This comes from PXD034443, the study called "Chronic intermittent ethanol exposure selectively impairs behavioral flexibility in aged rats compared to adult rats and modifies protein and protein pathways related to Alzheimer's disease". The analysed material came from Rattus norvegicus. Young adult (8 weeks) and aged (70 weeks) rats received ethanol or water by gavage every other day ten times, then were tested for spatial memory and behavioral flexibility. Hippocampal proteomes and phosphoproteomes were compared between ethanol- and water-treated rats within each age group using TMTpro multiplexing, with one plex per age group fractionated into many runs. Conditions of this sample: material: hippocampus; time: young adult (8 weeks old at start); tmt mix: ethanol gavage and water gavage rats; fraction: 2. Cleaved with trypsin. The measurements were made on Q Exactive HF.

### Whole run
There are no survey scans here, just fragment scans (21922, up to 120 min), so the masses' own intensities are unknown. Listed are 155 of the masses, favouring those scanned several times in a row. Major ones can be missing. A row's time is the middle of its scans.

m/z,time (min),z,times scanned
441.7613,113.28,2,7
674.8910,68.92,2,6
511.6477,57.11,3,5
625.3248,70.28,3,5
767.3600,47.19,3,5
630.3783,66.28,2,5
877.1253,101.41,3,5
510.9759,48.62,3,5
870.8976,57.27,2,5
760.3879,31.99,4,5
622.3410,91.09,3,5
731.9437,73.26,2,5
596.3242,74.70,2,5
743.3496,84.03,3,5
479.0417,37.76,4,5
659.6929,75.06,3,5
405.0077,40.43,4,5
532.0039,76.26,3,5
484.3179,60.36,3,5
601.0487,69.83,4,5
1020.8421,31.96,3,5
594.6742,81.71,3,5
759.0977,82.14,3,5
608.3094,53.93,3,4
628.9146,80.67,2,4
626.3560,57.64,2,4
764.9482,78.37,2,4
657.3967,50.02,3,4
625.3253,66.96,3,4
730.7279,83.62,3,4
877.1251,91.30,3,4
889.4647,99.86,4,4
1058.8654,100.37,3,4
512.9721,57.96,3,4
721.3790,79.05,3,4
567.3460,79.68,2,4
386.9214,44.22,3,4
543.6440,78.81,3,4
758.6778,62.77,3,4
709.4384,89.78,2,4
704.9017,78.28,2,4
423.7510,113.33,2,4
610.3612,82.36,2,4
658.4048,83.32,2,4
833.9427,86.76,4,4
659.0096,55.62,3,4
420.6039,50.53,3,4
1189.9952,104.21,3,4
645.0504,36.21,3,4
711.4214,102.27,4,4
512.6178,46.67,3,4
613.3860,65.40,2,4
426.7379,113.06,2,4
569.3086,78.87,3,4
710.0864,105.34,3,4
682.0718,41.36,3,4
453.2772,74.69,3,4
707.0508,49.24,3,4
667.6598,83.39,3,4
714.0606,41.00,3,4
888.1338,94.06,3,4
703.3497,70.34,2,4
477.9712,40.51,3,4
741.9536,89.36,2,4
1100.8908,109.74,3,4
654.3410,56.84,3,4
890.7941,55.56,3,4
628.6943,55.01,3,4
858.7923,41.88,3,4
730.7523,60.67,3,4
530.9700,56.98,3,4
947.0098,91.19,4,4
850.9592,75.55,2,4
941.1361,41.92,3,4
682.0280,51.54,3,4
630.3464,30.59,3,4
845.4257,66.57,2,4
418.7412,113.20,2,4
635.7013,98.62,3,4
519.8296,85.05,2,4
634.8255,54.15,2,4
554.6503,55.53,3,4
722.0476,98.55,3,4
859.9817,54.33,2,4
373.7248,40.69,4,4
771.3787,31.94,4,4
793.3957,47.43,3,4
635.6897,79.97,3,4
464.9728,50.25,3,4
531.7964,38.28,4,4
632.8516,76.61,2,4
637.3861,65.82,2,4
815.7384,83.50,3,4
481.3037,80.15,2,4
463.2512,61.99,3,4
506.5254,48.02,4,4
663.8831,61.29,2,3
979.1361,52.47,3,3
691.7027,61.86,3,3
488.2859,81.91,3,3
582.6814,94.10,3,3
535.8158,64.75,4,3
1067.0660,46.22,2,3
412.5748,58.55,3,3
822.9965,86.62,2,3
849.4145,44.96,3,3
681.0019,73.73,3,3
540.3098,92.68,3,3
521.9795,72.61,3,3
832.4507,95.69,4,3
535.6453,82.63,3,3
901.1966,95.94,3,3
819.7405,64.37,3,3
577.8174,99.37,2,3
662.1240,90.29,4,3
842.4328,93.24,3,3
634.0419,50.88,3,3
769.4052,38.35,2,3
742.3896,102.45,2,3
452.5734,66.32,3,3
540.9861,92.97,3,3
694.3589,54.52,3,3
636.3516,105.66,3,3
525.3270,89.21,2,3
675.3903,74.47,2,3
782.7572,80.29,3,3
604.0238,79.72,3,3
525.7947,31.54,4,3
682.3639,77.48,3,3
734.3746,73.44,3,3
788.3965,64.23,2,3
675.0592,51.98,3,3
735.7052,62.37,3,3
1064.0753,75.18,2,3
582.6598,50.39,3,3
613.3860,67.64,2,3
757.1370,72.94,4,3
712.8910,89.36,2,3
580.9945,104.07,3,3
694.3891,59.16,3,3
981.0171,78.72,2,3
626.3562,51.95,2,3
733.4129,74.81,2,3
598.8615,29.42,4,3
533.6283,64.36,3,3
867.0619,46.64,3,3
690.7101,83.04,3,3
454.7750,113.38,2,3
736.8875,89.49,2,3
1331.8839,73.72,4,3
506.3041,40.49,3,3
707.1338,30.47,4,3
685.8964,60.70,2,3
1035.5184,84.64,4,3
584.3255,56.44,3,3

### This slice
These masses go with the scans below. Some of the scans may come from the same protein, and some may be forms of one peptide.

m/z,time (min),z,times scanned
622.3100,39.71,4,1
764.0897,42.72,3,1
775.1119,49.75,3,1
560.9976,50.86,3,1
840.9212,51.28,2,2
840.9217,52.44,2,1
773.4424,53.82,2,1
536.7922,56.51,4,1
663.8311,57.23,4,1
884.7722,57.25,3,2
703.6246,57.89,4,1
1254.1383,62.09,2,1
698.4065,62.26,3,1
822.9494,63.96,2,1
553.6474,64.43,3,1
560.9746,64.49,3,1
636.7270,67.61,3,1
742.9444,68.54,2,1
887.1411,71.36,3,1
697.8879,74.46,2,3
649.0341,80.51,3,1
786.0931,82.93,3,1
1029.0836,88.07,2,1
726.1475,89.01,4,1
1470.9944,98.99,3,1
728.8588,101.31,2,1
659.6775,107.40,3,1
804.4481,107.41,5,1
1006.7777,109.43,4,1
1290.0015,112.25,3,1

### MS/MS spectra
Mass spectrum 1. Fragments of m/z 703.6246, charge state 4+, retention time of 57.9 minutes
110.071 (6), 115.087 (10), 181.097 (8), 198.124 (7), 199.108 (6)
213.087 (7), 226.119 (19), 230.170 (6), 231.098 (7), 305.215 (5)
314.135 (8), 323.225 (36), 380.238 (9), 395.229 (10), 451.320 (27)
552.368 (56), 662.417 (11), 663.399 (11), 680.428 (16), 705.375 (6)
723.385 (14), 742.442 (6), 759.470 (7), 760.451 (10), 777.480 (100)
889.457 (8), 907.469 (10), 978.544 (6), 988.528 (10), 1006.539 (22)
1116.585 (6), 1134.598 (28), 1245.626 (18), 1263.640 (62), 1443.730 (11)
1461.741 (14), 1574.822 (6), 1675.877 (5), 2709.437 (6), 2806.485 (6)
Ion assignments:
* 777.480 = y4
* 1263.640 = b9
* 552.368 = y2
* 1134.598 = b8
* 451.320 = y1
* 1006.539 = b7
* 226.119 = int PQ
* 1245.626 = b9-H2O
* 680.428 = y3
* 723.385 = b4
* 1461.741 = b11
* 663.399 = y3-NH3
* 1443.730 = b11-H2O
* 662.417 = y3-H2O
* 988.528 = b7-H2O
* 907.469 = b6
* 760.451 = y4-NH3
* 380.238 = y4-H2O++
* 181.097 = int TP-H2O
* 889.457 = b6-H2O
* 213.087 = int TE-H2O
* 231.098 = int TE
* 759.470 = y4-H2O
* 198.124 = int PQ-CO
* 705.375 = b4-H2O
* 199.108 = int TP
* 978.544 = a7
* 1116.585 = b8-H2O
* 1574.822 = b12
* 1675.877 = b13
* 305.215 = tag ion
Assignment: [+304.2071]-ETSTPSVQEPTLTETEPQTK[+304.2071]
Probability: 99%
Source protein: Microtubule-associated protein 2 (Map2, P15146)

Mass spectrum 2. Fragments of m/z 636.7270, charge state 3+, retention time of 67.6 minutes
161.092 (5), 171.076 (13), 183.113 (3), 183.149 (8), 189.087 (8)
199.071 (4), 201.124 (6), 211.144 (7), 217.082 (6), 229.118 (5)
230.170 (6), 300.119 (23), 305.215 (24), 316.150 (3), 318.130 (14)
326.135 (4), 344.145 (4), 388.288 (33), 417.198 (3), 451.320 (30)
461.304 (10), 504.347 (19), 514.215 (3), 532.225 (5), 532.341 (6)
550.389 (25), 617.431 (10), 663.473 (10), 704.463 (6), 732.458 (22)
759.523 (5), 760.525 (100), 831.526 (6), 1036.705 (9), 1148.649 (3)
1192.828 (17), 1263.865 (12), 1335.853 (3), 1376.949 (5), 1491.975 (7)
Ion assignments:
* 760.525 = y4
* 451.320 = y1
* 550.389 = y2
* 305.215 = tag ion
* 300.119 = b3-H2O
* 732.458 = int DLAK[+304.2071]
* 504.347 = int AK[+304.2071]
* 1192.828 = y5
* 318.130 = b3
* 171.076 = b2-H2O
* 1263.865 = y6
* 617.431 = int LAK[+304.2071]
* 663.473 = y3
* 189.087 = b2
* 183.149 = int PL-CO
* 1491.975 = y8
* 211.144 = int PL
* 217.082 = int SE
* 201.124 = int EV-CO
* 161.092 = a2
* 532.225 = b5
* 229.118 = int EV
* 1376.949 = y7
* 344.145 = int EVD
* 199.071 = int SE-H2O
* 326.135 = int EVD-H2O
* 514.215 = b5-H2O
* 1148.649 = b8
* 417.198 = b4
* 316.150 = int SEV
Assignment: TSEVDLAK[+304.2071]PLVK[+304.2071]
Probability: 99%
Source protein: Programmed cell death 6-interacting protein (Pdcd6ip, Q9QZA2)

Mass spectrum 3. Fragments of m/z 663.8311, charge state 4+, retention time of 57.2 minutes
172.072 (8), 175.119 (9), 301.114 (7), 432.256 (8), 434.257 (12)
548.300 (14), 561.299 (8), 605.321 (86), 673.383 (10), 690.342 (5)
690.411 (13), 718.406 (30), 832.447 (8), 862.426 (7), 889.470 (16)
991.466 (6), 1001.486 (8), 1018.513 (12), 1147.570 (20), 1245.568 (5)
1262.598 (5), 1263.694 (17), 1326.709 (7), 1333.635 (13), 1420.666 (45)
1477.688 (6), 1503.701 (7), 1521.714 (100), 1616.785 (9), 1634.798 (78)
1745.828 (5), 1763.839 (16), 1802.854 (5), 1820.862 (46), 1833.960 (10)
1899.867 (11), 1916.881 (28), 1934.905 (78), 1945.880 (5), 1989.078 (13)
Ion assignments:
* 1521.714 = y14
* 605.321 = b3
* 1634.798 = y15
* 1934.905 = y18
* 1820.862 = y17
* 1420.666 = y13
* 718.406 = b4
* 1916.881 = y18-H2O
* 1147.570 = y10
* 1763.839 = y16
* 889.470 = b6
* 548.300 = b2
* 690.411 = a4
* 1333.635 = y12
* 1018.513 = b7
* 434.257 = b1
* 175.119 = y1
* 1616.785 = y15-H2O
* 832.447 = b5
* 561.299 = y5
* 432.256 = y4
* 1001.486 = b7-NH3
* 172.072 = int NG
* 1503.701 = y14-H2O
* 301.114 = int NGE
* 862.426 = y8
* 991.466 = y9
* 1802.854 = y17-H2O
* 690.342 = y6
* 1262.598 = y11
* 1245.568 = y11-NH3
* 1745.828 = y16-H2O
Assignment: [+304.2071]-ENGINGELTSADRETAEEVSAR
Probability: 99%
Source protein: Microtubule-associated protein 2 (Map2, P15146)

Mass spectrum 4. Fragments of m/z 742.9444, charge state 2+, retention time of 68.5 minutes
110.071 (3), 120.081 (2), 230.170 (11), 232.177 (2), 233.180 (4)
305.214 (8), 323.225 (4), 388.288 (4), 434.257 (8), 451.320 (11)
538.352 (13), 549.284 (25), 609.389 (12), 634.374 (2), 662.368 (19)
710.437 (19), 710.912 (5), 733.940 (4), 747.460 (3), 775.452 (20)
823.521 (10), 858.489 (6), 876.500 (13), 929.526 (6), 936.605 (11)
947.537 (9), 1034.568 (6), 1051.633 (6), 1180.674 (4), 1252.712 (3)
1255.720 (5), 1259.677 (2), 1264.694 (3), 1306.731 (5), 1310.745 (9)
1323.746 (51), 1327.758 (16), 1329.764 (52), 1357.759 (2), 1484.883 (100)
Ion assignments:
* 1484.883 = p
* 549.284 = b2
* 775.452 = b4
* 662.368 = b3
* 710.437 = y4
* 538.352 = y2
* 876.500 = b5
* 609.389 = y3
* 936.605 = y6
* 451.320 = y1
* 823.521 = y5
* 947.537 = b6
* 434.257 = b1
* 305.214 = tag ion
* 858.489 = b5-H2O
* 1034.568 = b7
* 1051.633 = y7
* 929.526 = b6-H2O
* 733.940 = p-H2O++
* 747.460 = a4
* 634.374 = a3
Assignment: [+304.2071]-EDLLTASK[+304.2071]
Probability: 99%
Source protein: Microtubule-associated protein 2 (Map2, P15146)

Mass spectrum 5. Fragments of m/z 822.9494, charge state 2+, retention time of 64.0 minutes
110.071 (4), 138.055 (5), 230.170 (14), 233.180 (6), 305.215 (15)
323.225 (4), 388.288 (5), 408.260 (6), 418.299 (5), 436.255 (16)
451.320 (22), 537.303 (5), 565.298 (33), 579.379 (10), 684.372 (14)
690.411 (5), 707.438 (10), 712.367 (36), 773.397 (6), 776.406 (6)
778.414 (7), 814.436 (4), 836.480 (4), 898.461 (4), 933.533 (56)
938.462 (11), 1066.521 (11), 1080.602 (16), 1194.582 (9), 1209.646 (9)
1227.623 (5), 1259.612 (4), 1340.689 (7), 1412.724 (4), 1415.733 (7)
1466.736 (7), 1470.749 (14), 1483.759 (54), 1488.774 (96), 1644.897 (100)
Ion assignments:
* 1644.897 = p
* 933.533 = y5
* 712.367 = b3
* 565.298 = b2
* 451.320 = y1
* 436.255 = b1
* 1080.602 = y6
* 305.215 = tag ion
* 684.372 = a3
* 1066.521 = b6
* 938.462 = b5
* 707.438 = y3
* 579.379 = y2
* 1209.646 = y7
* 1194.582 = b7
* 408.260 = a1
* 537.303 = a2
* 690.411 = y3-NH3
* 814.436 = p-NH3++
* 836.480 = y4
Assignment: [+304.2071]-MEFPEQQK[+304.2071]
Probability: 99%
Source protein: Microtubule-associated protein 2 (Map2, P15146)

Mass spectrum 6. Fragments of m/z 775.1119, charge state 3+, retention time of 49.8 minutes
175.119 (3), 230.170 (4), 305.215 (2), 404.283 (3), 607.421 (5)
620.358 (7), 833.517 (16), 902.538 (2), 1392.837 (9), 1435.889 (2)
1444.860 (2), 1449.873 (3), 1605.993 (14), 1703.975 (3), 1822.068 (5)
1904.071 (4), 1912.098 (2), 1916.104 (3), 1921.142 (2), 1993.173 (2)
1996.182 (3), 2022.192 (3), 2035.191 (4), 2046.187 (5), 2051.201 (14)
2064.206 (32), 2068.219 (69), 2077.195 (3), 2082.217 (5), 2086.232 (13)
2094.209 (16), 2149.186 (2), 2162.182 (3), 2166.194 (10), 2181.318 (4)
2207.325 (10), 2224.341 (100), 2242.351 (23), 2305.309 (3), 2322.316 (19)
Ion assignments:
* 833.517 = y4
* 1605.993 = y9-H3PO4
* 1392.837 = b8-H3PO4
* 620.358 = b3
* 607.421 = y2
* 1822.068 = y11-H3PO4
* 175.119 = y1
* 404.283 = b1
* 1703.975 = y9
* 305.215 = tag ion
* 1435.889 = y7-H3PO4
* 902.538 = y5-H3PO4
Assignment: [+304.2071]-VTDGITK[+304.2071]S[+79.9663]PEK[+304.2071]R
Probability: 98%
Source protein: Microtubule-associated protein 2 (Map2, P15146)

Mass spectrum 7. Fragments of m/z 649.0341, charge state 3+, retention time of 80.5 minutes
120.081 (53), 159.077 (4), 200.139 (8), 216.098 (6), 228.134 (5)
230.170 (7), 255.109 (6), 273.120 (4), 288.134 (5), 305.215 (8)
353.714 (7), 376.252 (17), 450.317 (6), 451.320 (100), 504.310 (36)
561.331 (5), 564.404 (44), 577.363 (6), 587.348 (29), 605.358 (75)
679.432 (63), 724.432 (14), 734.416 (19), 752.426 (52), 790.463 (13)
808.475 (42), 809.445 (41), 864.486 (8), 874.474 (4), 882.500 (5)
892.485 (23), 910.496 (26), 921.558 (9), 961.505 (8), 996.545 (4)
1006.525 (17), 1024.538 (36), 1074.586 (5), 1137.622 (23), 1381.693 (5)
Ion assignments:
* 451.320 = y1
* 605.358 = b3
* 679.432 = y3
* 120.081 = imm F
* 752.426 = b4
* 564.404 = y2
* 808.475 = y4
* 809.445 = b5
* 504.310 = b2
* 1024.538 = b7
* 587.348 = b3-H2O
* 910.496 = b6
* 1137.622 = b8
* 892.485 = b6-H2O
* 734.416 = b4-H2O
* 376.252 = b1
* 1006.525 = b7-H2O
* 724.432 = a4
* 790.463 = y4-H2O
* 921.558 = y5
* 200.139 = int NL-CO
* 305.215 = tag ion
* 255.109 = int GTN-H2O
* 216.098 = int TN
* 577.363 = a3
* 1381.693 = b10
* 882.500 = a6
* 228.134 = int NL
* 273.120 = int GTN
* 996.545 = a7
* 159.077 = int GT
Assignment: [+304.2071]-AQTFGTNLEDIK[+304.2071]
Probability: 99%
Source protein: Microtubule-associated protein 2 (Map2, P15146)

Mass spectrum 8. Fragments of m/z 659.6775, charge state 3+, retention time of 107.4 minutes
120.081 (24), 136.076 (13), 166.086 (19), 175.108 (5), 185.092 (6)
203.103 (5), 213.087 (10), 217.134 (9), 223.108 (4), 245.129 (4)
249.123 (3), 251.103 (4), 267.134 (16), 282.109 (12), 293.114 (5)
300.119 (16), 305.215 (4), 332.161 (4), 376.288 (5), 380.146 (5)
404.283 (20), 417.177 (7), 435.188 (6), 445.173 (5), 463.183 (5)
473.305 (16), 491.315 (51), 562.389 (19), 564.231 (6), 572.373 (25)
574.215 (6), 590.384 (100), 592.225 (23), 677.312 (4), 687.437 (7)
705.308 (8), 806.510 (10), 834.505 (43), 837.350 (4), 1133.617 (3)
Ion assignments:
* 590.384 = b3
* 491.315 = b2
* 834.505 = b5
* 572.373 = b3-H2O
* 120.081 = imm F
* 592.225 = int PDSYE
* 404.283 = b1
* 562.389 = a3
* 166.086 = y1
* 300.119 = int PDS
* 267.134 = y2
* 473.305 = b2-H2O
* 136.076 = imm Y
* 282.109 = int PDS-H2O
* 213.087 = int PD
* 806.510 = a5
* 217.134 = int PF-CO
* 705.308 = int PDSYEI
* 687.437 = b4
* 185.092 = int PD-CO
* 463.183 = int PDSY
* 376.288 = a1
* 293.114 = int YE
* 175.108 = int TT-CO
* 203.103 = int TT
* 380.146 = int SYE
* 223.108 = int SY-CO
* 305.215 = tag ion
* 245.129 = int PF
* 251.103 = int SY
* 1133.617 = b8
* 249.123 = y2-H2O
Assignment: [+304.2071]-VSVPFPDSYEIATTF
Probability: 99%
Source protein: Signal peptidase complex subunit 3 (Spcs3, Q568Z4)

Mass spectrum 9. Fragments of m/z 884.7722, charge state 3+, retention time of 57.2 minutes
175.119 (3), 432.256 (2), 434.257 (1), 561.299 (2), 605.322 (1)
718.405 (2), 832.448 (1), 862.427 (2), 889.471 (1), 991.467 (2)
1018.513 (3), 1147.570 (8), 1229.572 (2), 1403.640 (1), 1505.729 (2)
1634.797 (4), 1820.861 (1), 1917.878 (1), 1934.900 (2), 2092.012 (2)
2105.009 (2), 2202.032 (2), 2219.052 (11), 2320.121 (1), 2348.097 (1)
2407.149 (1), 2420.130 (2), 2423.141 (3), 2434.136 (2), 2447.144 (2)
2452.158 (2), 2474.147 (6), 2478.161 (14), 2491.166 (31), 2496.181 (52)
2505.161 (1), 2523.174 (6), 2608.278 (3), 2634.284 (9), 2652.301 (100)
Same neutral mass as scan 3, in a different charge state and at about the same time. Shared peaks include scan 3's y4, y5, y8, y9, y10, y15, y17 and y18.
Ion assignments:
* 2652.301 = p
* 2219.052 = y21
* 1147.570 = y10
* 1634.797 = y15
* 175.119 = y1
* 1018.513 = b7
* 432.256 = y4
* 2105.009 = y20
* 2092.012 = b17
* 718.405 = b4
* 2202.032 = y21-NH3
* 561.299 = y5
* 862.427 = y8
* 991.467 = y9
* 1934.900 = y18
* 1505.729 = b12
* 434.257 = b1
* 2407.149 = b20
* 889.471 = b6
* 1917.878 = y18-NH3
* 605.322 = b3
* 1403.640 = y13-NH3
* 2320.121 = b19
* 1820.861 = y17
* 832.448 = b5
Assignment: [+304.2071]-ENGINGELTSADRETAEEVSAR
Probability: 99%
Source protein: Microtubule-associated protein 2 (Map2, P15146)

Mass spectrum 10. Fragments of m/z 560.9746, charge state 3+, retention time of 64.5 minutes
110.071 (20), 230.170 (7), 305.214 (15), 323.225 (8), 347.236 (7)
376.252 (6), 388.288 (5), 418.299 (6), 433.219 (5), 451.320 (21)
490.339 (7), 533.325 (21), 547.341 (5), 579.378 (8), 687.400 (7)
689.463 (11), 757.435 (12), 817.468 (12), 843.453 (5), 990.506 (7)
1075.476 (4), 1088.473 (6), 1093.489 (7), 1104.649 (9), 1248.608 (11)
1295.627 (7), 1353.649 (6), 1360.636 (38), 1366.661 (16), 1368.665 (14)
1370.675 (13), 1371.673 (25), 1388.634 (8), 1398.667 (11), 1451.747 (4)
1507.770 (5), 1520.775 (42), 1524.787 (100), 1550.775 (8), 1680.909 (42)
Ion assignments:
* 1680.909 = p
* 451.320 = y1
* 305.214 = tag ion
* 990.506 = y6
* 376.252 = b1
Assignment: [+304.2071]-ALAMAESTEK[+304.2071] plus a sodium ion in place of a proton (+21.982 Da), site not determined
Probability: 30%
Source protein: E3 ubiquitin-protein ligase HUWE1 (Huwe1, P51593), if the peptide is right

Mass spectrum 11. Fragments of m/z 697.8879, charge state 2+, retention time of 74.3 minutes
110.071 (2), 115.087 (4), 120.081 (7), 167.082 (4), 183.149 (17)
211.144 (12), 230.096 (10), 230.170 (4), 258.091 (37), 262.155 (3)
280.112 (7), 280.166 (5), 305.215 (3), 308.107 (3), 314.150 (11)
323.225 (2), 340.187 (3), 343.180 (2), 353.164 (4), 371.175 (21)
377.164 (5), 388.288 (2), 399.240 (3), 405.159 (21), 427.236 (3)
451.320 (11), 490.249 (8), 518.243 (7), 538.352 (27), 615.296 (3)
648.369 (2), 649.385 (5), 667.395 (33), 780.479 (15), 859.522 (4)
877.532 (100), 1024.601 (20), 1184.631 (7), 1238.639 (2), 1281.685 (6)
Ion assignments:
* 877.532 = y5
* 258.091 = int PC[+57.0215]
* 667.395 = y3
* 538.352 = y2
* 371.175 = b3
* 405.159 = int PC[+57.0215]F
* 1024.601 = y6
* 183.149 = a2
* 780.479 = y4
* 211.144 = b2
* 451.320 = y1
* 230.096 = int PC[+57.0215]-CO
* 490.249 = a4
* 518.243 = b4
* 120.081 = imm F
* 280.112 = int C[+57.0215]F-CO
* 1184.631 = y7
* 1281.685 = y8
* 649.385 = y3-H2O
* 859.522 = y5-H2O
* 353.164 = b3-H2O
* 340.187 = int PIE
* 305.215 = tag ion
* 308.107 = int C[+57.0215]F
* 615.296 = b5
* 343.180 = a3
Assignment: IPC[+57.0215]FPIESK[+304.2071]
Probability: 99%
Source protein: Microtubule-associated protein 2 (Map2, P15146)

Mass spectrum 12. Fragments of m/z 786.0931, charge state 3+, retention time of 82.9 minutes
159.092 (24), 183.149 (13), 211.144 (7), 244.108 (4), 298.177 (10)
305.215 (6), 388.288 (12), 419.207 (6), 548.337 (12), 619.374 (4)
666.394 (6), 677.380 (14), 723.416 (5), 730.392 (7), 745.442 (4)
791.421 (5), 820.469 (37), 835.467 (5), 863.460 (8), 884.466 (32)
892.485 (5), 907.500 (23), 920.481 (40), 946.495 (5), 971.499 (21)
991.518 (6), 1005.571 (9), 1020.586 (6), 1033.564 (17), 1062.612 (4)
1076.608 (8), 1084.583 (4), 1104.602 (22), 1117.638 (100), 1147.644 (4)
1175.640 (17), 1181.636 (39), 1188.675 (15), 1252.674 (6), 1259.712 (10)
Ion assignments:
* 1117.638 = y11-CH4SO
* 920.481 = b5
* 1181.636 = y11
* 820.469 = y8-CH4SO
* 884.466 = y8
* 159.092 = imm W
* 907.500 = y9-CH4SO
* 1104.602 = b7
* 971.499 = y9
* 1033.564 = b6
* 1175.640 = b8
* 1188.675 = y12-CH4SO
* 677.380 = b3
* 183.149 = int PI-CO
* 548.337 = b2
* 298.177 = int PIS
* 1259.712 = y13-CH4SO
* 1005.571 = a6
* 863.460 = b4
* 1076.608 = a7
* 211.144 = int PI
* 730.392 = y6
* 305.215 = tag ion
* 1252.674 = y12
* 666.394 = y6-CH4SO
* 1020.586 = y10-CH4SO
* 419.207 = y3
* 723.416 = y7-CH4SO
* 892.485 = a5
* 835.467 = a4
* 1147.644 = a8
* 1084.583 = y10
* 244.108 = int WG
Assignment: K[+304.2071]DEWGLAAPISPGPLTPM[+15.9949]R
Probability: 95%
Next best: K[+304.2071]DEWGLAAPISPGPLTP[+15.9949]MR (confidence 5%)
The doubt is over which residue is modified.
Source protein: Microtubule-associated protein 2 (Map2, P15146)

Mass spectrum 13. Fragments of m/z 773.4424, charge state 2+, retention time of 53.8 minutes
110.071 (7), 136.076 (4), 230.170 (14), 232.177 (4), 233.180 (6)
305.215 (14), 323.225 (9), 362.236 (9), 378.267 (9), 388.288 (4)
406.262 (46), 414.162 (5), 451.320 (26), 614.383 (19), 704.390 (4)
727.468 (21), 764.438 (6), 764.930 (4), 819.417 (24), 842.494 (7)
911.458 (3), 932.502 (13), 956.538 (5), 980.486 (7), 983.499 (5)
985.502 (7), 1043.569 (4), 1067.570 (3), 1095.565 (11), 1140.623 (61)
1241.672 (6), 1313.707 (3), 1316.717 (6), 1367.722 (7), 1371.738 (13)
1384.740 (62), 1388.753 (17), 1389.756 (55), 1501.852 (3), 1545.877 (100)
Ion assignments:
* 1545.877 = p
* 1140.623 = y7
* 406.262 = b1
* 451.320 = y1
* 819.417 = b5
* 727.468 = y3
* 614.383 = y2
* 305.215 = tag ion
* 932.502 = b6
* 1095.565 = b7
* 378.267 = a1
* 842.494 = y4
* 764.438 = p-H2O++
* 956.538 = y5
* 414.162 = int PSND
* 1043.569 = y6
* 704.390 = b4
* 764.930 = p-NH3++
* 136.076 = imm Y
* 1067.570 = a7
Assignment: [+304.2071]-TPSNDLYK[+304.2071]
Probability: 99%
Source protein: Programmed cell death 6-interacting protein (Pdcd6ip, Q9QZA2)

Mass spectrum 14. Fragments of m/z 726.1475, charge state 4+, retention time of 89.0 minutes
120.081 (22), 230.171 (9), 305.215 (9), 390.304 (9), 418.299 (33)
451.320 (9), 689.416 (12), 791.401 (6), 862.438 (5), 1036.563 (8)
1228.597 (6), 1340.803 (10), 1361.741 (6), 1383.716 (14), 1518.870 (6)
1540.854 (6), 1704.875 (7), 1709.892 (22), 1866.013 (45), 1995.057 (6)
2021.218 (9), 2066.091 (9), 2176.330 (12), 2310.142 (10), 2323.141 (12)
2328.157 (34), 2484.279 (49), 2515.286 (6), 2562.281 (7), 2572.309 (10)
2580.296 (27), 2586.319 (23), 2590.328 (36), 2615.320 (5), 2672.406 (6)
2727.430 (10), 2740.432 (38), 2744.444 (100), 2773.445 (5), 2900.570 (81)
Ion assignments:
* 2484.279 = y16
* 1866.013 = y10
* 418.299 = b1
* 120.081 = imm F
* 1383.716 = b10
* 689.416 = b4
* 390.304 = a1
* 2066.091 = y12
* 451.320 = y1
* 305.215 = tag ion
* 1036.563 = b7
* 1995.057 = y11
* 1518.870 = y7
Assignment: [+304.2071]-LPSSFAEPLDK[+304.2071]EETEFK[+304.2071] + a sodium ion in place of a proton (+21.982 Da) (site open)
Probability: 40%
Source protein: Microtubule-associated protein 2 (Map2, P15146), if the peptide is right

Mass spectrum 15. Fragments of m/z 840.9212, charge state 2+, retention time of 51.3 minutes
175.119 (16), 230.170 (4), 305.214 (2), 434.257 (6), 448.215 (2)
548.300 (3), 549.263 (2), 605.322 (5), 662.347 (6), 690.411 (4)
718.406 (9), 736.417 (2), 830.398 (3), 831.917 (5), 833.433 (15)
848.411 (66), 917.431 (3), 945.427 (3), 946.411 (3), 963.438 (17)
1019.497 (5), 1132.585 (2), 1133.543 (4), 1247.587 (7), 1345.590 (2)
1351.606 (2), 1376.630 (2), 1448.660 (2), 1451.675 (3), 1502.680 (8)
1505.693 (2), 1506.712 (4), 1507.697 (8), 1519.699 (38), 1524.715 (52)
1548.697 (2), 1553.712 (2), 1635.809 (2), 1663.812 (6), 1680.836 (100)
Compared with scan 9, the neutral mass is about 971.47 Da lighter. The peaks in common include scan 9's b1, b3, b4 and y1. Shifted by that mass: that scan's y18 to 963.438 (y9 here), y20 to 1133.543 (y11 here), y21 to 1247.587 (y12 here).
Ion assignments:
* 1680.836 = p
* 848.411 = y8
* 963.438 = y9
* 175.119 = y1
* 833.433 = b5
* 718.406 = b4
* 1247.587 = y12
* 662.347 = y6
* 434.257 = b1
* 1019.497 = b7
* 605.322 = b3
* 831.917 = p-H2O++
* 1506.712 = b12
* 690.411 = a4
* 1133.543 = y11
* 830.398 = y8-H2O
* 945.427 = y9-H2O
* 548.300 = b2
* 946.411 = y9-NH3
* 305.214 = tag ion
* 549.263 = y5
* 1132.585 = b8
* 448.215 = y4
Assignment: [+304.2071]-ENGIN[+0.9840]GELTSADR
Probability: 99%
Source protein: Microtubule-associated protein 2 (Map2, P15146)

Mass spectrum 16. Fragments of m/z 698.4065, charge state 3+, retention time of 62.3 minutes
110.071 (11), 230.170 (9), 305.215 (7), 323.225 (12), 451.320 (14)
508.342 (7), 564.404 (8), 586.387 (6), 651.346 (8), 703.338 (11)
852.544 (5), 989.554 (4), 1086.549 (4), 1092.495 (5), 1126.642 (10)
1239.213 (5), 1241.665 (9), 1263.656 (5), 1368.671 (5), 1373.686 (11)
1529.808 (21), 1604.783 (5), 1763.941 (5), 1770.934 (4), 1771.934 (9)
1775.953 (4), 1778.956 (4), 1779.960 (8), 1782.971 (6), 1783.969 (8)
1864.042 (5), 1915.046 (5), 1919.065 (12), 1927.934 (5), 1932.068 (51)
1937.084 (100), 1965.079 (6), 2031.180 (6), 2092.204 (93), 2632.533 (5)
Ion assignments:
* 1529.808 = b8
* 451.320 = y1
* 1241.665 = y8
* 564.404 = y2
* 651.346 = b6++
* 305.215 = tag ion
* 852.544 = b2
* 989.554 = b3
Assignment: [+304.2071]-K[+304.2071]DDQSPLDIK[+304.2071] with a sodium ion in place of a proton (+21.982 Da) (unlocalised)
Probability: 40%
Source protein: Microtubule-associated protein 2 (Map2, P15146), if the peptide is right

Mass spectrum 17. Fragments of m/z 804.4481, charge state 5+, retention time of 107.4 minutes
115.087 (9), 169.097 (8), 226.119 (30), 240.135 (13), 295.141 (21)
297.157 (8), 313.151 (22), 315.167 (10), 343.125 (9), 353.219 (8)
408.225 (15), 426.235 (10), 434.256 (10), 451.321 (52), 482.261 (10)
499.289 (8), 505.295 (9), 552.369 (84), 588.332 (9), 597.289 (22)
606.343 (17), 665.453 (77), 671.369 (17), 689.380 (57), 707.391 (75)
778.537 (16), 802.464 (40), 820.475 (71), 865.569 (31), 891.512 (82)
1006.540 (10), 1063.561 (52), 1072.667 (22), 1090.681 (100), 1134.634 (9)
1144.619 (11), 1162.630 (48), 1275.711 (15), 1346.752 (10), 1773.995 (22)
Ion assignments:
* 1090.681 = y7
* 552.369 = y2
* 891.512 = b6
* 665.453 = y3
* 707.391 = b4
* 820.475 = b5
* 689.380 = b4-H2O
* 1063.561 = b8
* 451.321 = y1
* 1162.630 = b9
* 802.464 = b5-H2O
* 865.569 = y5
* 226.119 = int PQ
* 597.289 = int PAAIED
* 1072.667 = y7-H2O
* 313.151 = int PQS
* 1773.995 = b15
* 295.141 = int PQS-H2O
* 606.343 = b3
* 778.537 = y4
* 1275.711 = b10
* 240.135 = int PAA
* 1144.619 = b9-H2O
* 482.261 = int PAAIE
* 426.235 = int TVPQ
* 315.167 = int SLN
* 1346.752 = b11
* 1006.540 = b7
* 434.256 = b1
* 588.332 = b3-H2O
* 505.295 = b2
* 1134.634 = a9
* 353.219 = int LPAA
* 169.097 = int PA
* 297.157 = int SLN-H2O
Assignment: [+304.2071]-EATTLAN[+0.9840]GVLASLNLPAAIEDVSGDTVPQSILTK[+304.2071]
Probability: 98%
Source protein: Programmed cell death 6-interacting protein (Pdcd6ip, Q9QZA2)

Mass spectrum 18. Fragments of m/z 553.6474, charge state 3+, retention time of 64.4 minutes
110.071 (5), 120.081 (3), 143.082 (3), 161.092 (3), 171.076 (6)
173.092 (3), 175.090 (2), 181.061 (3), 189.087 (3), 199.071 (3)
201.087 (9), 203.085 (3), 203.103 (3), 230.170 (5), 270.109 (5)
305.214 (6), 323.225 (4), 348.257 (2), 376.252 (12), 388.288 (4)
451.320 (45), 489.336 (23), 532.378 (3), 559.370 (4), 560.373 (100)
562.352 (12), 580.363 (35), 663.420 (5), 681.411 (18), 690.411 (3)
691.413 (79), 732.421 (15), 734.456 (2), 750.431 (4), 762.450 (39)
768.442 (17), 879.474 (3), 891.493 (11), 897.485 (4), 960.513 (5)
Ion assignments:
* 560.373 = b3
* 691.413 = b4
* 451.320 = y1
* 762.450 = b5
* 580.363 = y2
* 489.336 = b2
* 681.411 = y3
* 768.442 = y4
* 376.252 = b1
* 562.352 = y2-H2O
* 891.493 = b6
* 201.087 = int AE
* 171.076 = int ST-H2O
* 305.214 = tag ion
* 663.420 = a4
* 960.513 = b7-H2O
* 750.431 = y4-H2O
* 897.485 = y5
* 189.087 = int ST
* 532.378 = a3
* 203.085 = int AM
* 879.474 = y5-H2O
* 161.092 = int ST-CO
* 173.092 = int AE-CO
* 734.456 = a5
* 348.257 = a1
* 175.090 = int AM-CO
Assignment: [+304.2071]-ALAMAESTEK[+304.2071]
Probability: 99%
Source protein: E3 ubiquitin-protein ligase HUWE1 (Huwe1, P51593)

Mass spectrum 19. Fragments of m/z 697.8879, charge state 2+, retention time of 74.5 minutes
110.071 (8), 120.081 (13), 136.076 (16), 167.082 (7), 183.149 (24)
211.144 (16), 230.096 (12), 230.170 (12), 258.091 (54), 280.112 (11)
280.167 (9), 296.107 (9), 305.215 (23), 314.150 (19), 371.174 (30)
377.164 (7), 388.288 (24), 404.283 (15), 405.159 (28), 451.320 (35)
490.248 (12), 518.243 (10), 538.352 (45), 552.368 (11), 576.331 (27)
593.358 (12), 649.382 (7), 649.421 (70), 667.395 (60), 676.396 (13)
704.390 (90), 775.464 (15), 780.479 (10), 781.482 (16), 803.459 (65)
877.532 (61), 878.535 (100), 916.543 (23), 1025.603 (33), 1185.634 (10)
The same precursor as scan 11 and at about the same time. The peaks in common include that scan's b2, b3, b4, y1, y2, y3, y4 and y5.
Ion assignments:
* 877.532 = y5
* 667.395 = y3
* 538.352 = y2
* 451.320 = y1
* 371.174 = b3
* 405.159 = int PC[+57.0215]F
* 183.149 = a2
* 305.215 = tag ion
* 211.144 = b2
* 120.081 = imm F
* 490.248 = a4
* 518.243 = b4
* 780.479 = y4
* 649.382 = y3-H2O
Assignment: IPC[+57.0215]FPIESK[+304.2071]
Probability: 99%
Source protein: Microtubule-associated protein 2 (Map2, P15146)

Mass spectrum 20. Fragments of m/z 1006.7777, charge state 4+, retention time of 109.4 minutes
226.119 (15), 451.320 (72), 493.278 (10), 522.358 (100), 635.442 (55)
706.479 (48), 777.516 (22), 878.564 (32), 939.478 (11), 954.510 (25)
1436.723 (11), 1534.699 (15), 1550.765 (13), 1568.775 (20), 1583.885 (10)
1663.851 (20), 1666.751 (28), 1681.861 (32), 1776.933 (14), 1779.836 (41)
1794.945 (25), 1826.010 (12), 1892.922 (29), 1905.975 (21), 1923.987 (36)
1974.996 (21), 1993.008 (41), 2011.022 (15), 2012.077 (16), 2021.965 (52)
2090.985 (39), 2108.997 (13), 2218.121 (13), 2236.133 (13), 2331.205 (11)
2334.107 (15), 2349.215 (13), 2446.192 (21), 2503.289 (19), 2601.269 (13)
Ion assignments:
* 522.358 = y2
* 451.320 = y1
* 635.442 = y3
* 2021.965 = b15
* 706.479 = y4
* 1779.836 = b13
* 2090.985 = b16-H2O
* 1923.987 = b15-H3PO4
* 1681.861 = b13-H3PO4
* 878.564 = y6
* 1892.922 = b14
* 1666.751 = b12
* 1794.945 = b14-H3PO4
* 954.510 = b5
* 777.516 = y5
* 1568.775 = b12-H3PO4
* 2334.107 = b18
* 2011.022 = b16-H3PO4
* 1534.699 = b11-H2O
* 226.119 = int PQ
* 2108.997 = b16
* 2601.269 = b21-H2O
* 2236.133 = b18-H3PO4
* 2349.215 = b19-H3PO4
Assignment: [+304.2071]-RLS[+79.9663]NVSS[+79.9663]SGSINLLESPQLATLAEDVTAALAK[+304.2071]
Probability: 20%
Next best: [+304.2071]-RLS[+79.9663]NVSSS[+79.9663]GSINLLESPQLATLAEDVTAALAK[+304.2071] (confidence 20%); [+304.2071]-RLS[+79.9663]NVS[+79.9663]SSGSINLLESPQLATLAEDVTAALAK[+304.2071] (confidence 15%); [+304.2071]-RLS[+79.9663]NVSSSGS[+79.9663]INLLESPQLATLAEDVTAALAK[+304.2071] (confidence 10%)
The doubt is over which residue is modified.
Source protein: Microtubule-associated protein 2 (Map2, P15146), if the peptide is right

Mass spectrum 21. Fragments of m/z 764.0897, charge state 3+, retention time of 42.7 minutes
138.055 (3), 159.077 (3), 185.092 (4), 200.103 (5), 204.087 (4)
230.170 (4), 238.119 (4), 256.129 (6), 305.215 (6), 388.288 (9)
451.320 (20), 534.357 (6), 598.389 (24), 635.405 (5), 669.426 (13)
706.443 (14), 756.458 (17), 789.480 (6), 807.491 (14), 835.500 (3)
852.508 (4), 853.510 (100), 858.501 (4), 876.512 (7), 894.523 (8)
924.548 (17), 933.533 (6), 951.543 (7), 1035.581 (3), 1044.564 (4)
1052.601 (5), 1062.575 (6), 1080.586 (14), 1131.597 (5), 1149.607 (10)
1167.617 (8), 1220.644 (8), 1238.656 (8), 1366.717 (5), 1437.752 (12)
Ion assignments:
* 853.510 = y5
* 598.389 = y2
* 451.320 = y1
* 924.548 = y6
* 756.458 = y4
* 1080.586 = b8
* 706.443 = b4
* 807.491 = b5
* 669.426 = y3
* 1437.752 = b12
* 1149.607 = b9-H2O
* 1220.644 = b10-H2O
* 894.523 = b6
* 1167.617 = b9
* 1238.656 = b10
* 951.543 = b7
* 876.512 = b6-H2O
* 1062.575 = b8-H2O
* 789.480 = b5-H2O
* 933.533 = b7-H2O
* 256.129 = int APS
* 534.357 = b2
* 305.215 = tag ion
* 1052.601 = y7
* 200.103 = int AQ
* 635.405 = b3
* 1366.717 = b11
* 185.092 = int PS
* 238.119 = int APS-H2O
* 159.077 = int SA
* 835.500 = y5-H2O
* 1035.581 = y7-NH3
Assignment: K[+304.2071]TTATSGESAQAPSAFK[+304.2071]
Probability: 98%
Source protein: Microtubule-associated protein 2 (Map2, P15146)

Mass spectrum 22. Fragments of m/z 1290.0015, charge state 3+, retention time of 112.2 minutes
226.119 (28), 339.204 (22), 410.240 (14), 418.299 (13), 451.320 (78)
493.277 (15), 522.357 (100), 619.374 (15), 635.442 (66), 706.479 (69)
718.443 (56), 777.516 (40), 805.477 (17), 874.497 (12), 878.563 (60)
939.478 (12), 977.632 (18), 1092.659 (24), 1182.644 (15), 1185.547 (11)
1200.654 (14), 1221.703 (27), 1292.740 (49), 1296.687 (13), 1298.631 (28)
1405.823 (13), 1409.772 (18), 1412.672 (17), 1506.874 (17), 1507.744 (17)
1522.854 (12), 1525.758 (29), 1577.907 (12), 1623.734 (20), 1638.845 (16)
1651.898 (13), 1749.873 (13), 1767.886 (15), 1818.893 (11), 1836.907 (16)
Ion assignments:
* 522.357 = y2
* 451.320 = y1
* 706.479 = y4
* 635.442 = y3
* 878.563 = y6
* 718.443 = b4
* 1292.740 = y10
* 777.516 = y5
* 1525.758 = b12-H3PO4
* 1298.631 = b10-H3PO4
* 226.119 = int PQ
* 1221.703 = y9
* 1092.659 = y8
* 339.204 = int PQL
* 1623.734 = b12
* 977.632 = y7
* 1506.874 = y12
* 1412.672 = b11-H3PO4
* 805.477 = b5
* 1638.845 = b13-H3PO4
* 1767.886 = b14-H3PO4
* 619.374 = b3
* 410.240 = int PQLA
* 418.299 = b1
* 1405.823 = y11
* 874.497 = b6-H3PO4
* 1577.907 = y13
* 1185.547 = b9-H3PO4
Assignment: [+304.2071]-LSNVSS[+79.9663]SGS[+79.9663]INLLESPQLATLAEDVTAALAK[+304.2071]
Probability: 40%
Next best: [+304.2071]-LSNVSSS[+79.9663]GS[+79.9663]INLLESPQLATLAEDVTAALAK[+304.2071] (confidence 35%); [+304.2071]-LSNVSS[+79.9663]S[+79.9663]GSINLLESPQLATLAEDVTAALAK[+304.2071] (confidence 20%)
The doubt is over which residue is modified.
Source protein: Microtubule-associated protein 2 (Map2, P15146)

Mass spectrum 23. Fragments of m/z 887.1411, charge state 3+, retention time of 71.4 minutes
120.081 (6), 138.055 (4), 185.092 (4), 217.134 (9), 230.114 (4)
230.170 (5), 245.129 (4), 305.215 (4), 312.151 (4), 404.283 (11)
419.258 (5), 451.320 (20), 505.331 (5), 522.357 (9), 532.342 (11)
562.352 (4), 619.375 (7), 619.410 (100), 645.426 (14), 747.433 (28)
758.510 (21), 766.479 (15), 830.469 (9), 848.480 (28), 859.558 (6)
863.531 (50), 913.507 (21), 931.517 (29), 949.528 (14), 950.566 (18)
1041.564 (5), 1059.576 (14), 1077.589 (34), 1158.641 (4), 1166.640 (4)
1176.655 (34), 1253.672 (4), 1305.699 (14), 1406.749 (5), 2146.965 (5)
Ion assignments:
* 619.410 = y3
* 863.531 = y5
* 1176.655 = b9
* 1077.589 = b8
* 931.517 = b7-H2O
* 848.480 = b6
* 747.433 = b5
* 451.320 = y1
* 950.566 = y6
* 766.479 = y4
* 949.528 = b7
* 1059.576 = b8-H2O
* 1305.699 = b10
* 404.283 = b1
* 830.469 = b6-H2O
* 522.357 = y2
* 217.134 = int PF-CO
* 619.375 = b4
* 120.081 = imm F
* 505.331 = b2
* 1406.749 = b11
* 185.092 = int SP
* 245.129 = int PF
* 230.114 = int QT
* 1166.640 = y8
* 562.352 = b3
* 305.215 = tag ion
* 1253.672 = y9
* 1158.641 = b9-H2O
Assignment: [+304.2071]-VTGGQTTQVETSSESPFPAK[+304.2071]
Probability: 99%
Source protein: Microtubule-associated protein 2 (Map2, P15146)

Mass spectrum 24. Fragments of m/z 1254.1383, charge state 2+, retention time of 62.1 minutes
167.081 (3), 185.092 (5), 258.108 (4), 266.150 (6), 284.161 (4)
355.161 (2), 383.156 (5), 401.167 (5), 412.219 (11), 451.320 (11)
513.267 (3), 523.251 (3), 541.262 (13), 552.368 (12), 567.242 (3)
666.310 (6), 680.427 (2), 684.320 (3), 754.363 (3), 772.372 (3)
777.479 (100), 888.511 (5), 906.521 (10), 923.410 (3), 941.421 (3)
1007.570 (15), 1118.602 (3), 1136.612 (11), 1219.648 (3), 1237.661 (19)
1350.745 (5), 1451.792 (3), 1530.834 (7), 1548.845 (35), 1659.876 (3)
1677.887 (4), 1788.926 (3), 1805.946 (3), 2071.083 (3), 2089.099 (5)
Compared with scan 1, the neutral mass is about 304.21 Da lighter. Recurring here: that scan's y1, y2, y3 and y4.
Ion assignments:
* 777.479 = y4
* 1548.845 = y11
* 1237.661 = y8
* 1007.570 = y6
* 541.262 = int PSVQE
* 552.368 = y2
* 1136.612 = y7
* 451.320 = y1
* 412.219 = int PSVQ
* 906.521 = y5
* 1530.834 = y11-H2O
* 266.150 = int PSV-H2O
* 401.167 = b4-H2O
* 1350.745 = y9
* 888.511 = y5-H2O
* 185.092 = int PS
* 2089.099 = y16
* 258.108 = int QE
* 1677.887 = y12
* 284.161 = int PSV
* 684.320 = b7-H2O
* 941.421 = b9-H2O
* 167.081 = int PS-H2O
* 1118.602 = y7-H2O
* 1805.946 = y13
* 2071.083 = y16-H2O
* 1788.926 = y13-NH3
* 1659.876 = y12-H2O
* 1219.648 = y8-H2O
* 1451.792 = y10
* 355.161 = int QEP
* 680.427 = y3
Assignment: ETSTPSVQEPTLTETEPQTK[+304.2071]
Probability: 99%
Source protein: Microtubule-associated protein 2 (Map2, P15146)

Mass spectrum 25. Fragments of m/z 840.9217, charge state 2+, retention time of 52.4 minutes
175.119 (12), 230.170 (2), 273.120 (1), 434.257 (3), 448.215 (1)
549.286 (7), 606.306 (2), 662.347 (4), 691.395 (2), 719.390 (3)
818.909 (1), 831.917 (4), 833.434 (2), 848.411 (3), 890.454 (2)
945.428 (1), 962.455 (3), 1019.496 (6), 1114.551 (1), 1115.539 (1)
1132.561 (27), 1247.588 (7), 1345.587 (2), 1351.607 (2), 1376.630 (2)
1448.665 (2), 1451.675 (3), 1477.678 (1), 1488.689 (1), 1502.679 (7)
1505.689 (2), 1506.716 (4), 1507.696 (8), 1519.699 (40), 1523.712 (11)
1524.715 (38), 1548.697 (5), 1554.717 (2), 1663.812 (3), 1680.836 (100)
The same precursor as scan 15. A modification may sit on another residue here, which would move the fragments between the two sites. Recurring here: scan 15's b5, b7, b12, y1, y4, y6, y8 and y12.
Ion assignments:
* 1680.836 = p
* 175.119 = y1
* 549.286 = b2
* 1247.588 = y12
* 1019.496 = b7
* 831.917 = p-H2O++
* 662.347 = y6
* 1506.716 = b12
* 434.257 = b1
* 962.455 = y9
* 719.390 = b4
* 848.411 = y8
* 833.434 = b5
* 606.306 = b3
* 890.454 = b6
* 691.395 = a4
* 945.428 = y9-NH3
* 273.120 = y2-NH3
* 448.215 = y4
Assignment: [+304.2071]-EN[+0.9840]GINGELTSADR
Probability: 99%
Source protein: Microtubule-associated protein 2 (Map2, P15146)

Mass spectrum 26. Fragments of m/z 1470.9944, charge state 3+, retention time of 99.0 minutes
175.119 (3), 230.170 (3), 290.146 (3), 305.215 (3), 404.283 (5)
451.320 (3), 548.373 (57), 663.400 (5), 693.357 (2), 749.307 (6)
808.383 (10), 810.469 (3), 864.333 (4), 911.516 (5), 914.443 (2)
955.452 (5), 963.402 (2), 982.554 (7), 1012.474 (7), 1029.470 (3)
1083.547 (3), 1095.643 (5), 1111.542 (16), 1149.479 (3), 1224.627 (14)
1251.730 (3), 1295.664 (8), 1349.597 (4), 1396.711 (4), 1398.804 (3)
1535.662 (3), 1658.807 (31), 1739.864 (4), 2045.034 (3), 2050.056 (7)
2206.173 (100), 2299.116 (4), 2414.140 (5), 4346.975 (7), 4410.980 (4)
Ion assignments:
* 749.307 = y6
* 2414.140 = b15
* 1739.864 = b9
* 4410.980 = p
* 1349.597 = y11
* 2299.116 = b14
* 864.333 = y7
* 1083.547 = b13-H2O++
* 1535.662 = y13
* 1029.470 = b6
* 305.215 = tag ion
* 290.146 = y2
* 1149.479 = y9
* 175.119 = y1
* 963.402 = y8
* 914.443 = b5
Assignment: [+304.2071]-TETYDDYK[+304.2071]DETTIDDSIM[+15.9949]DADSLWVDTQDDDR
Probability: 90%
Source protein: Microtubule-associated protein 2 (Map2, P15146)

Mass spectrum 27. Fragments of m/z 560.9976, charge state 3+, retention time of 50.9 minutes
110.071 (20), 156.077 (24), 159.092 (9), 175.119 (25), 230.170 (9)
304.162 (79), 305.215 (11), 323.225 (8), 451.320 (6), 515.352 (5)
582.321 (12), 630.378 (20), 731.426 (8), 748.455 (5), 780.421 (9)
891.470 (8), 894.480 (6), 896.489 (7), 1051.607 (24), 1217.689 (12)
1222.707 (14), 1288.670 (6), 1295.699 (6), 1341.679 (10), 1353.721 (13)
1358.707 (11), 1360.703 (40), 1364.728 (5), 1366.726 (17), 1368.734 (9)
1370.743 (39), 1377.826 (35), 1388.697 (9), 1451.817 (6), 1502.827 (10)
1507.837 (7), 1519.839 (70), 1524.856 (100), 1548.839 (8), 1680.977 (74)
Ion assignments:
* 304.162 = y2
* 1680.977 = p
* 1377.826 = b7
* 175.119 = y1
* 1051.607 = y6
* 630.378 = b3
* 305.215 = tag ion
* 731.426 = b4
* 748.455 = int DTVK[+304.2071]
* 515.352 = b2
Assignment: [+304.2071]-PLDTVK[+304.2071]DER
Probability: 99%
Source protein: Microtubule-associated protein 2 (Map2, P15146)

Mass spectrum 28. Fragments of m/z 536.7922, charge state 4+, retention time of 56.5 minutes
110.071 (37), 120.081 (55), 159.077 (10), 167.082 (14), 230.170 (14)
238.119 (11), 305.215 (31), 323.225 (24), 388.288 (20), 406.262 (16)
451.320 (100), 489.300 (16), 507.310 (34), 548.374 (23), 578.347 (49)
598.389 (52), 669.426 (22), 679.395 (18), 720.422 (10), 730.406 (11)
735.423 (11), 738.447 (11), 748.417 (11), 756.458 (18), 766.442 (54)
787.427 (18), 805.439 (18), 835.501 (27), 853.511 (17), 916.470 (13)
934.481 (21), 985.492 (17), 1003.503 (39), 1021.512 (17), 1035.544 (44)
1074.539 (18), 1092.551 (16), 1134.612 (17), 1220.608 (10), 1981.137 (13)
Compared with scan 21, the neutral mass is about 146.11 Da lighter. The peaks in common include scan 21's y1, y2, y3, y4 and y5. Moved by the same mass: that scan's b6 to 748.417 (b5 here), b7 to 805.439 (b6 here), b8 to 934.481 (b7 here), b9 to 1021.512 (b8 here), b10 to 1092.551 (b9 here).
Ion assignments:
* 451.320 = y1
* 120.081 = imm F
* 598.389 = y2
* 578.347 = b3
* 1003.503 = b8-H2O
* 507.310 = b2
* 305.215 = tag ion
* 835.501 = y5-H2O
* 669.426 = y3
* 934.481 = b7
* 756.458 = y4
* 679.395 = b4
* 787.427 = b6-H2O
* 805.439 = b6
* 1074.539 = b9-H2O
* 853.511 = y5
* 1021.512 = b8
* 489.300 = b2-H2O
* 406.262 = b1
* 1092.551 = b9
* 916.470 = b7-H2O
* 730.406 = b5-H2O
* 748.417 = b5
* 738.447 = y4-H2O
* 720.422 = a5
* 159.077 = int SA
* 1220.608 = b10
Assignment: [+304.2071]-TTATS[-18.0106]GESAQAPSAFK[+304.2071]
Probability: 90%
Source protein: Microtubule-associated protein 2 (Map2, P15146)

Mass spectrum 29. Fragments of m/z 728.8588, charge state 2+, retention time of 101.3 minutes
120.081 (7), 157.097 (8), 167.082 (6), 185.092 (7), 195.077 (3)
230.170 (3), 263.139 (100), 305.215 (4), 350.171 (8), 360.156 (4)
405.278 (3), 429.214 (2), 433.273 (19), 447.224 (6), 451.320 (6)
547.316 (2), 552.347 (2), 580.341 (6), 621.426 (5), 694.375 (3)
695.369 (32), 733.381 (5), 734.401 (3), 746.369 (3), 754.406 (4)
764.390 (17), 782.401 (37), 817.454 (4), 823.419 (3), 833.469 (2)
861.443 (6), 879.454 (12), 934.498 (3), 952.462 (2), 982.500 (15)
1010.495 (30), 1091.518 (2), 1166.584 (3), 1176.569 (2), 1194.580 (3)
Ion assignments:
* 263.139 = y2
* 782.401 = b4
* 695.369 = b3
* 1010.495 = b6
* 433.273 = b1
* 764.390 = b4-H2O
* 982.500 = a6
* 879.454 = b5
* 157.097 = int SP-CO
* 350.171 = y3
* 185.092 = int SP
* 120.081 = imm F
* 447.224 = y4
* 580.341 = b2
* 167.082 = int SP-H2O
* 861.443 = b5-H2O
* 754.406 = a4
* 305.215 = tag ion
* 1194.580 = b8
* 405.278 = a1
* 1166.584 = a8
* 1176.569 = b8-H2O
* 552.347 = a2
* 429.214 = y4-H2O
Assignment: [+304.2071]-QFDSPMPSPF
Probability: 99%
Source protein: Microtubule-associated protein 2 (Map2, P15146)

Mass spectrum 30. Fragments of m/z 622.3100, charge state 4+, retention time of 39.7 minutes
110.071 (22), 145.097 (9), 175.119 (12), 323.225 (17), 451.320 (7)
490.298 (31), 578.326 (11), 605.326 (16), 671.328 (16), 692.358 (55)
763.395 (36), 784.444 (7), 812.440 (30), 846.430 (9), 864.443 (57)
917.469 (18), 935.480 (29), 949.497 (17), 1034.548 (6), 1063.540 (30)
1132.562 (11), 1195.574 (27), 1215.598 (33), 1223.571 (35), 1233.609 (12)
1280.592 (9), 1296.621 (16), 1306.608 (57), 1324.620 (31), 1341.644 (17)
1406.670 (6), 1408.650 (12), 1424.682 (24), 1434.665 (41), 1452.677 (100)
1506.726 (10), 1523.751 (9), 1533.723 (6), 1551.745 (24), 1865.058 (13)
Ion assignments:
* 1452.677 = b9
* 864.443 = y8
* 1306.608 = b8-H2O
* 692.358 = y6
* 1434.665 = b9-H2O
* 763.395 = y7
* 1223.571 = b7
* 490.298 = y4
* 1324.620 = b8
* 812.440 = b4
* 1063.540 = b6
* 935.480 = y9
* 1195.574 = a7
* 1424.682 = a9
* 1551.745 = b10
* 110.071 = imm H
* 917.469 = y9-H2O
* 949.497 = b5
* 1296.621 = a8
* 605.326 = y5
* 175.119 = y1
* 578.326 = b2
* 1523.751 = a10
* 846.430 = y8-H2O
* 784.444 = a4
* 1034.548 = y10
* 1533.723 = b10-H2O
* 1406.670 = y13-NH3
Assignment: [+304.2071]-WSPHHNC[+57.0215]TQVATASDTTLR
Probability: 98%
Source protein: EARP and GARP complex-interacting protein 1 (Eipr1, Q5PPK9)

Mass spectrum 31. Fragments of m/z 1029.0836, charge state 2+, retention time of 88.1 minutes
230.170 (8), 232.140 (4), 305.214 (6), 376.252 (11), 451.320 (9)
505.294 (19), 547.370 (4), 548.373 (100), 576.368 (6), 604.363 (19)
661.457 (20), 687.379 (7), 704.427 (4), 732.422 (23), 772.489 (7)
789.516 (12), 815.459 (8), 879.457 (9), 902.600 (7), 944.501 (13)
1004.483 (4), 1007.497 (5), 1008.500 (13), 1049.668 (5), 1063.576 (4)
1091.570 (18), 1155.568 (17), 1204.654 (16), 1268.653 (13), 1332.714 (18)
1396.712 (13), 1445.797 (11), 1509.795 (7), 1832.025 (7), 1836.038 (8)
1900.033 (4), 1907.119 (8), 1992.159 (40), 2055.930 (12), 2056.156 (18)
Ion assignments:
* 548.373 = y2
* 732.422 = b4
* 661.457 = y3
* 505.294 = b2
* 604.363 = b3
* 1332.714 = b9-CH4SO
* 1091.570 = b7-CH4SO
* 1155.568 = b7
* 1204.654 = b8-CH4SO
* 944.501 = b6-CH4SO
* 1396.712 = b9
* 1268.653 = b8
* 1008.500 = b6
* 789.516 = y4
* 1445.797 = b10-CH4SO
* 376.252 = b1
* 879.457 = b5
* 451.320 = y1
* 815.459 = b5-CH4SO
* 772.489 = y4-NH3
* 902.600 = y5
* 1509.795 = b10
* 305.214 = tag ion
* 576.368 = a3
* 1049.668 = y6
* 704.427 = a4
Assignment: [+304.2071]-AEVQM[+15.9949]EFIQLPK[+304.2071]
Probability: 99%
Source protein: Microtubule-associated protein 2 (Map2, P15146)

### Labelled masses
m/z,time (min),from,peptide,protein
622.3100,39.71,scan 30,[+304.2071]-WSPHHNC[+57.0215]TQVATASDTTLR,Eipr1
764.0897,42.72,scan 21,K[+304.2071]TTATSGESAQAPSAFK[+304.2071],Map2
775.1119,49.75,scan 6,[+304.2071]-VTDGITK[+304.2071]S[+79.9663]PEK[+304.2071]R,Map2
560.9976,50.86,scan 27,[+304.2071]-PLDTVK[+304.2071]DER,Map2
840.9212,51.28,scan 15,[+304.2071]-ENGIN[+0.9840]GELTSADR,Map2
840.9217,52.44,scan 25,[+304.2071]-EN[+0.9840]GINGELTSADR,Map2
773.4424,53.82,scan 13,[+304.2071]-TPSNDLYK[+304.2071],Pdcd6ip
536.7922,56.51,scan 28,[+304.2071]-TTATS[-18.0106]GESAQAPSAFK[+304.2071],Map2
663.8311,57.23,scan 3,[+304.2071]-ENGINGELTSADRETAEEVSAR,Map2
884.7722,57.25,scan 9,[+304.2071]-ENGINGELTSADRETAEEVSAR,Map2
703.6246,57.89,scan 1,[+304.2071]-ETSTPSVQEPTLTETEPQTK[+304.2071],Map2
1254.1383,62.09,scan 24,ETSTPSVQEPTLTETEPQTK[+304.2071],Map2
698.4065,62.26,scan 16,[+304.2071]-K[+304.2071]DDQSPLDIK[+304.2071] + a sodium ion in place of a proton (+21.982 Da) (site open) (only a guess),"Map2, if the peptide is right"
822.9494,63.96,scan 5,[+304.2071]-MEFPEQQK[+304.2071],Map2
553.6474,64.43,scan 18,[+304.2071]-ALAMAESTEK[+304.2071],Huwe1
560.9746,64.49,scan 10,"[+304.2071]-ALAMAESTEK[+304.2071] plus a sodium ion in place of a proton (+21.982 Da), site not determined (only a guess)","Huwe1, if the peptide is right"
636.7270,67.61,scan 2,TSEVDLAK[+304.2071]PLVK[+304.2071],Pdcd6ip
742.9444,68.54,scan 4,[+304.2071]-EDLLTASK[+304.2071],Map2
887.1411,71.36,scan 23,[+304.2071]-VTGGQTTQVETSSESPFPAK[+304.2071],Map2
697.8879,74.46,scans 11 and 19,IPC[+57.0215]FPIESK[+304.2071],Map2
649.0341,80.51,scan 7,[+304.2071]-AQTFGTNLEDIK[+304.2071],Map2
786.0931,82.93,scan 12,K[+304.2071]DEWGLAAPISPGPLTPM[+15.9949]R (site uncertain),Map2
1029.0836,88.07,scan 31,[+304.2071]-AEVQM[+15.9949]EFIQLPK[+304.2071],Map2
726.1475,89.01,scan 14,[+304.2071]-LPSSFAEPLDK[+304.2071]EETEFK[+304.2071] with a sodium ion in place of a proton (+21.982 Da) (unlocalised) (only a guess),"Map2, if the peptide is right"
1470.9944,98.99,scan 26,[+304.2071]-TETYDDYK[+304.2071]DETTIDDSIM[+15.9949]DADSLWVDTQDDDR,Map2
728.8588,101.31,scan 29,[+304.2071]-QFDSPMPSPF,Map2
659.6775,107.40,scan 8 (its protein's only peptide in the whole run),[+304.2071]-VSVPFPDSYEIATTF,Spcs3 (rests on one peptide)
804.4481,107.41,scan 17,[+304.2071]-EATTLAN[+0.9840]GVLASLNLPAAIEDVSGDTVPQSILTK[+304.2071],Pdcd6ip
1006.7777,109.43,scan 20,[+304.2071]-RLS[+79.9663]NVSS[+79.9663]SGSINLLESPQLATLAEDVTAALAK[+304.2071] (only a guess),"Map2, if the peptide is right"
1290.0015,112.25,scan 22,[+304.2071]-LSNVSS[+79.9663]SGS[+79.9663]INLLESPQLATLAEDVTAALAK[+304.2071] (site uncertain),Map2

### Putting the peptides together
- Scans 1, 3, 4, 5, 6, 7, 9, 11, 12, 15, 19, 21, 22, 23, 24, 25, 26, 27, 28, 29 and 31: 17 peptides of Microtubule-associated protein 2 (Map2, P15146). These scans cover residues 72-93, 151-166, 227-238, 275-293, 308-317, 325-333, 422-441, 759-767, 778-797, 1197-1208, 1372-1403, 1512-1528, 1534-1545 and 1828-1858 of its 1861 residues. Scans 14, 16 and 20 may belong here too.
- Scans 2, 13 and 17: 3 peptides of Programmed cell death 6-interacting protein (Pdcd6ip, Q9QZA2). These scans cover residues 12-23, 392-425 and 484-491 of its 873 residues.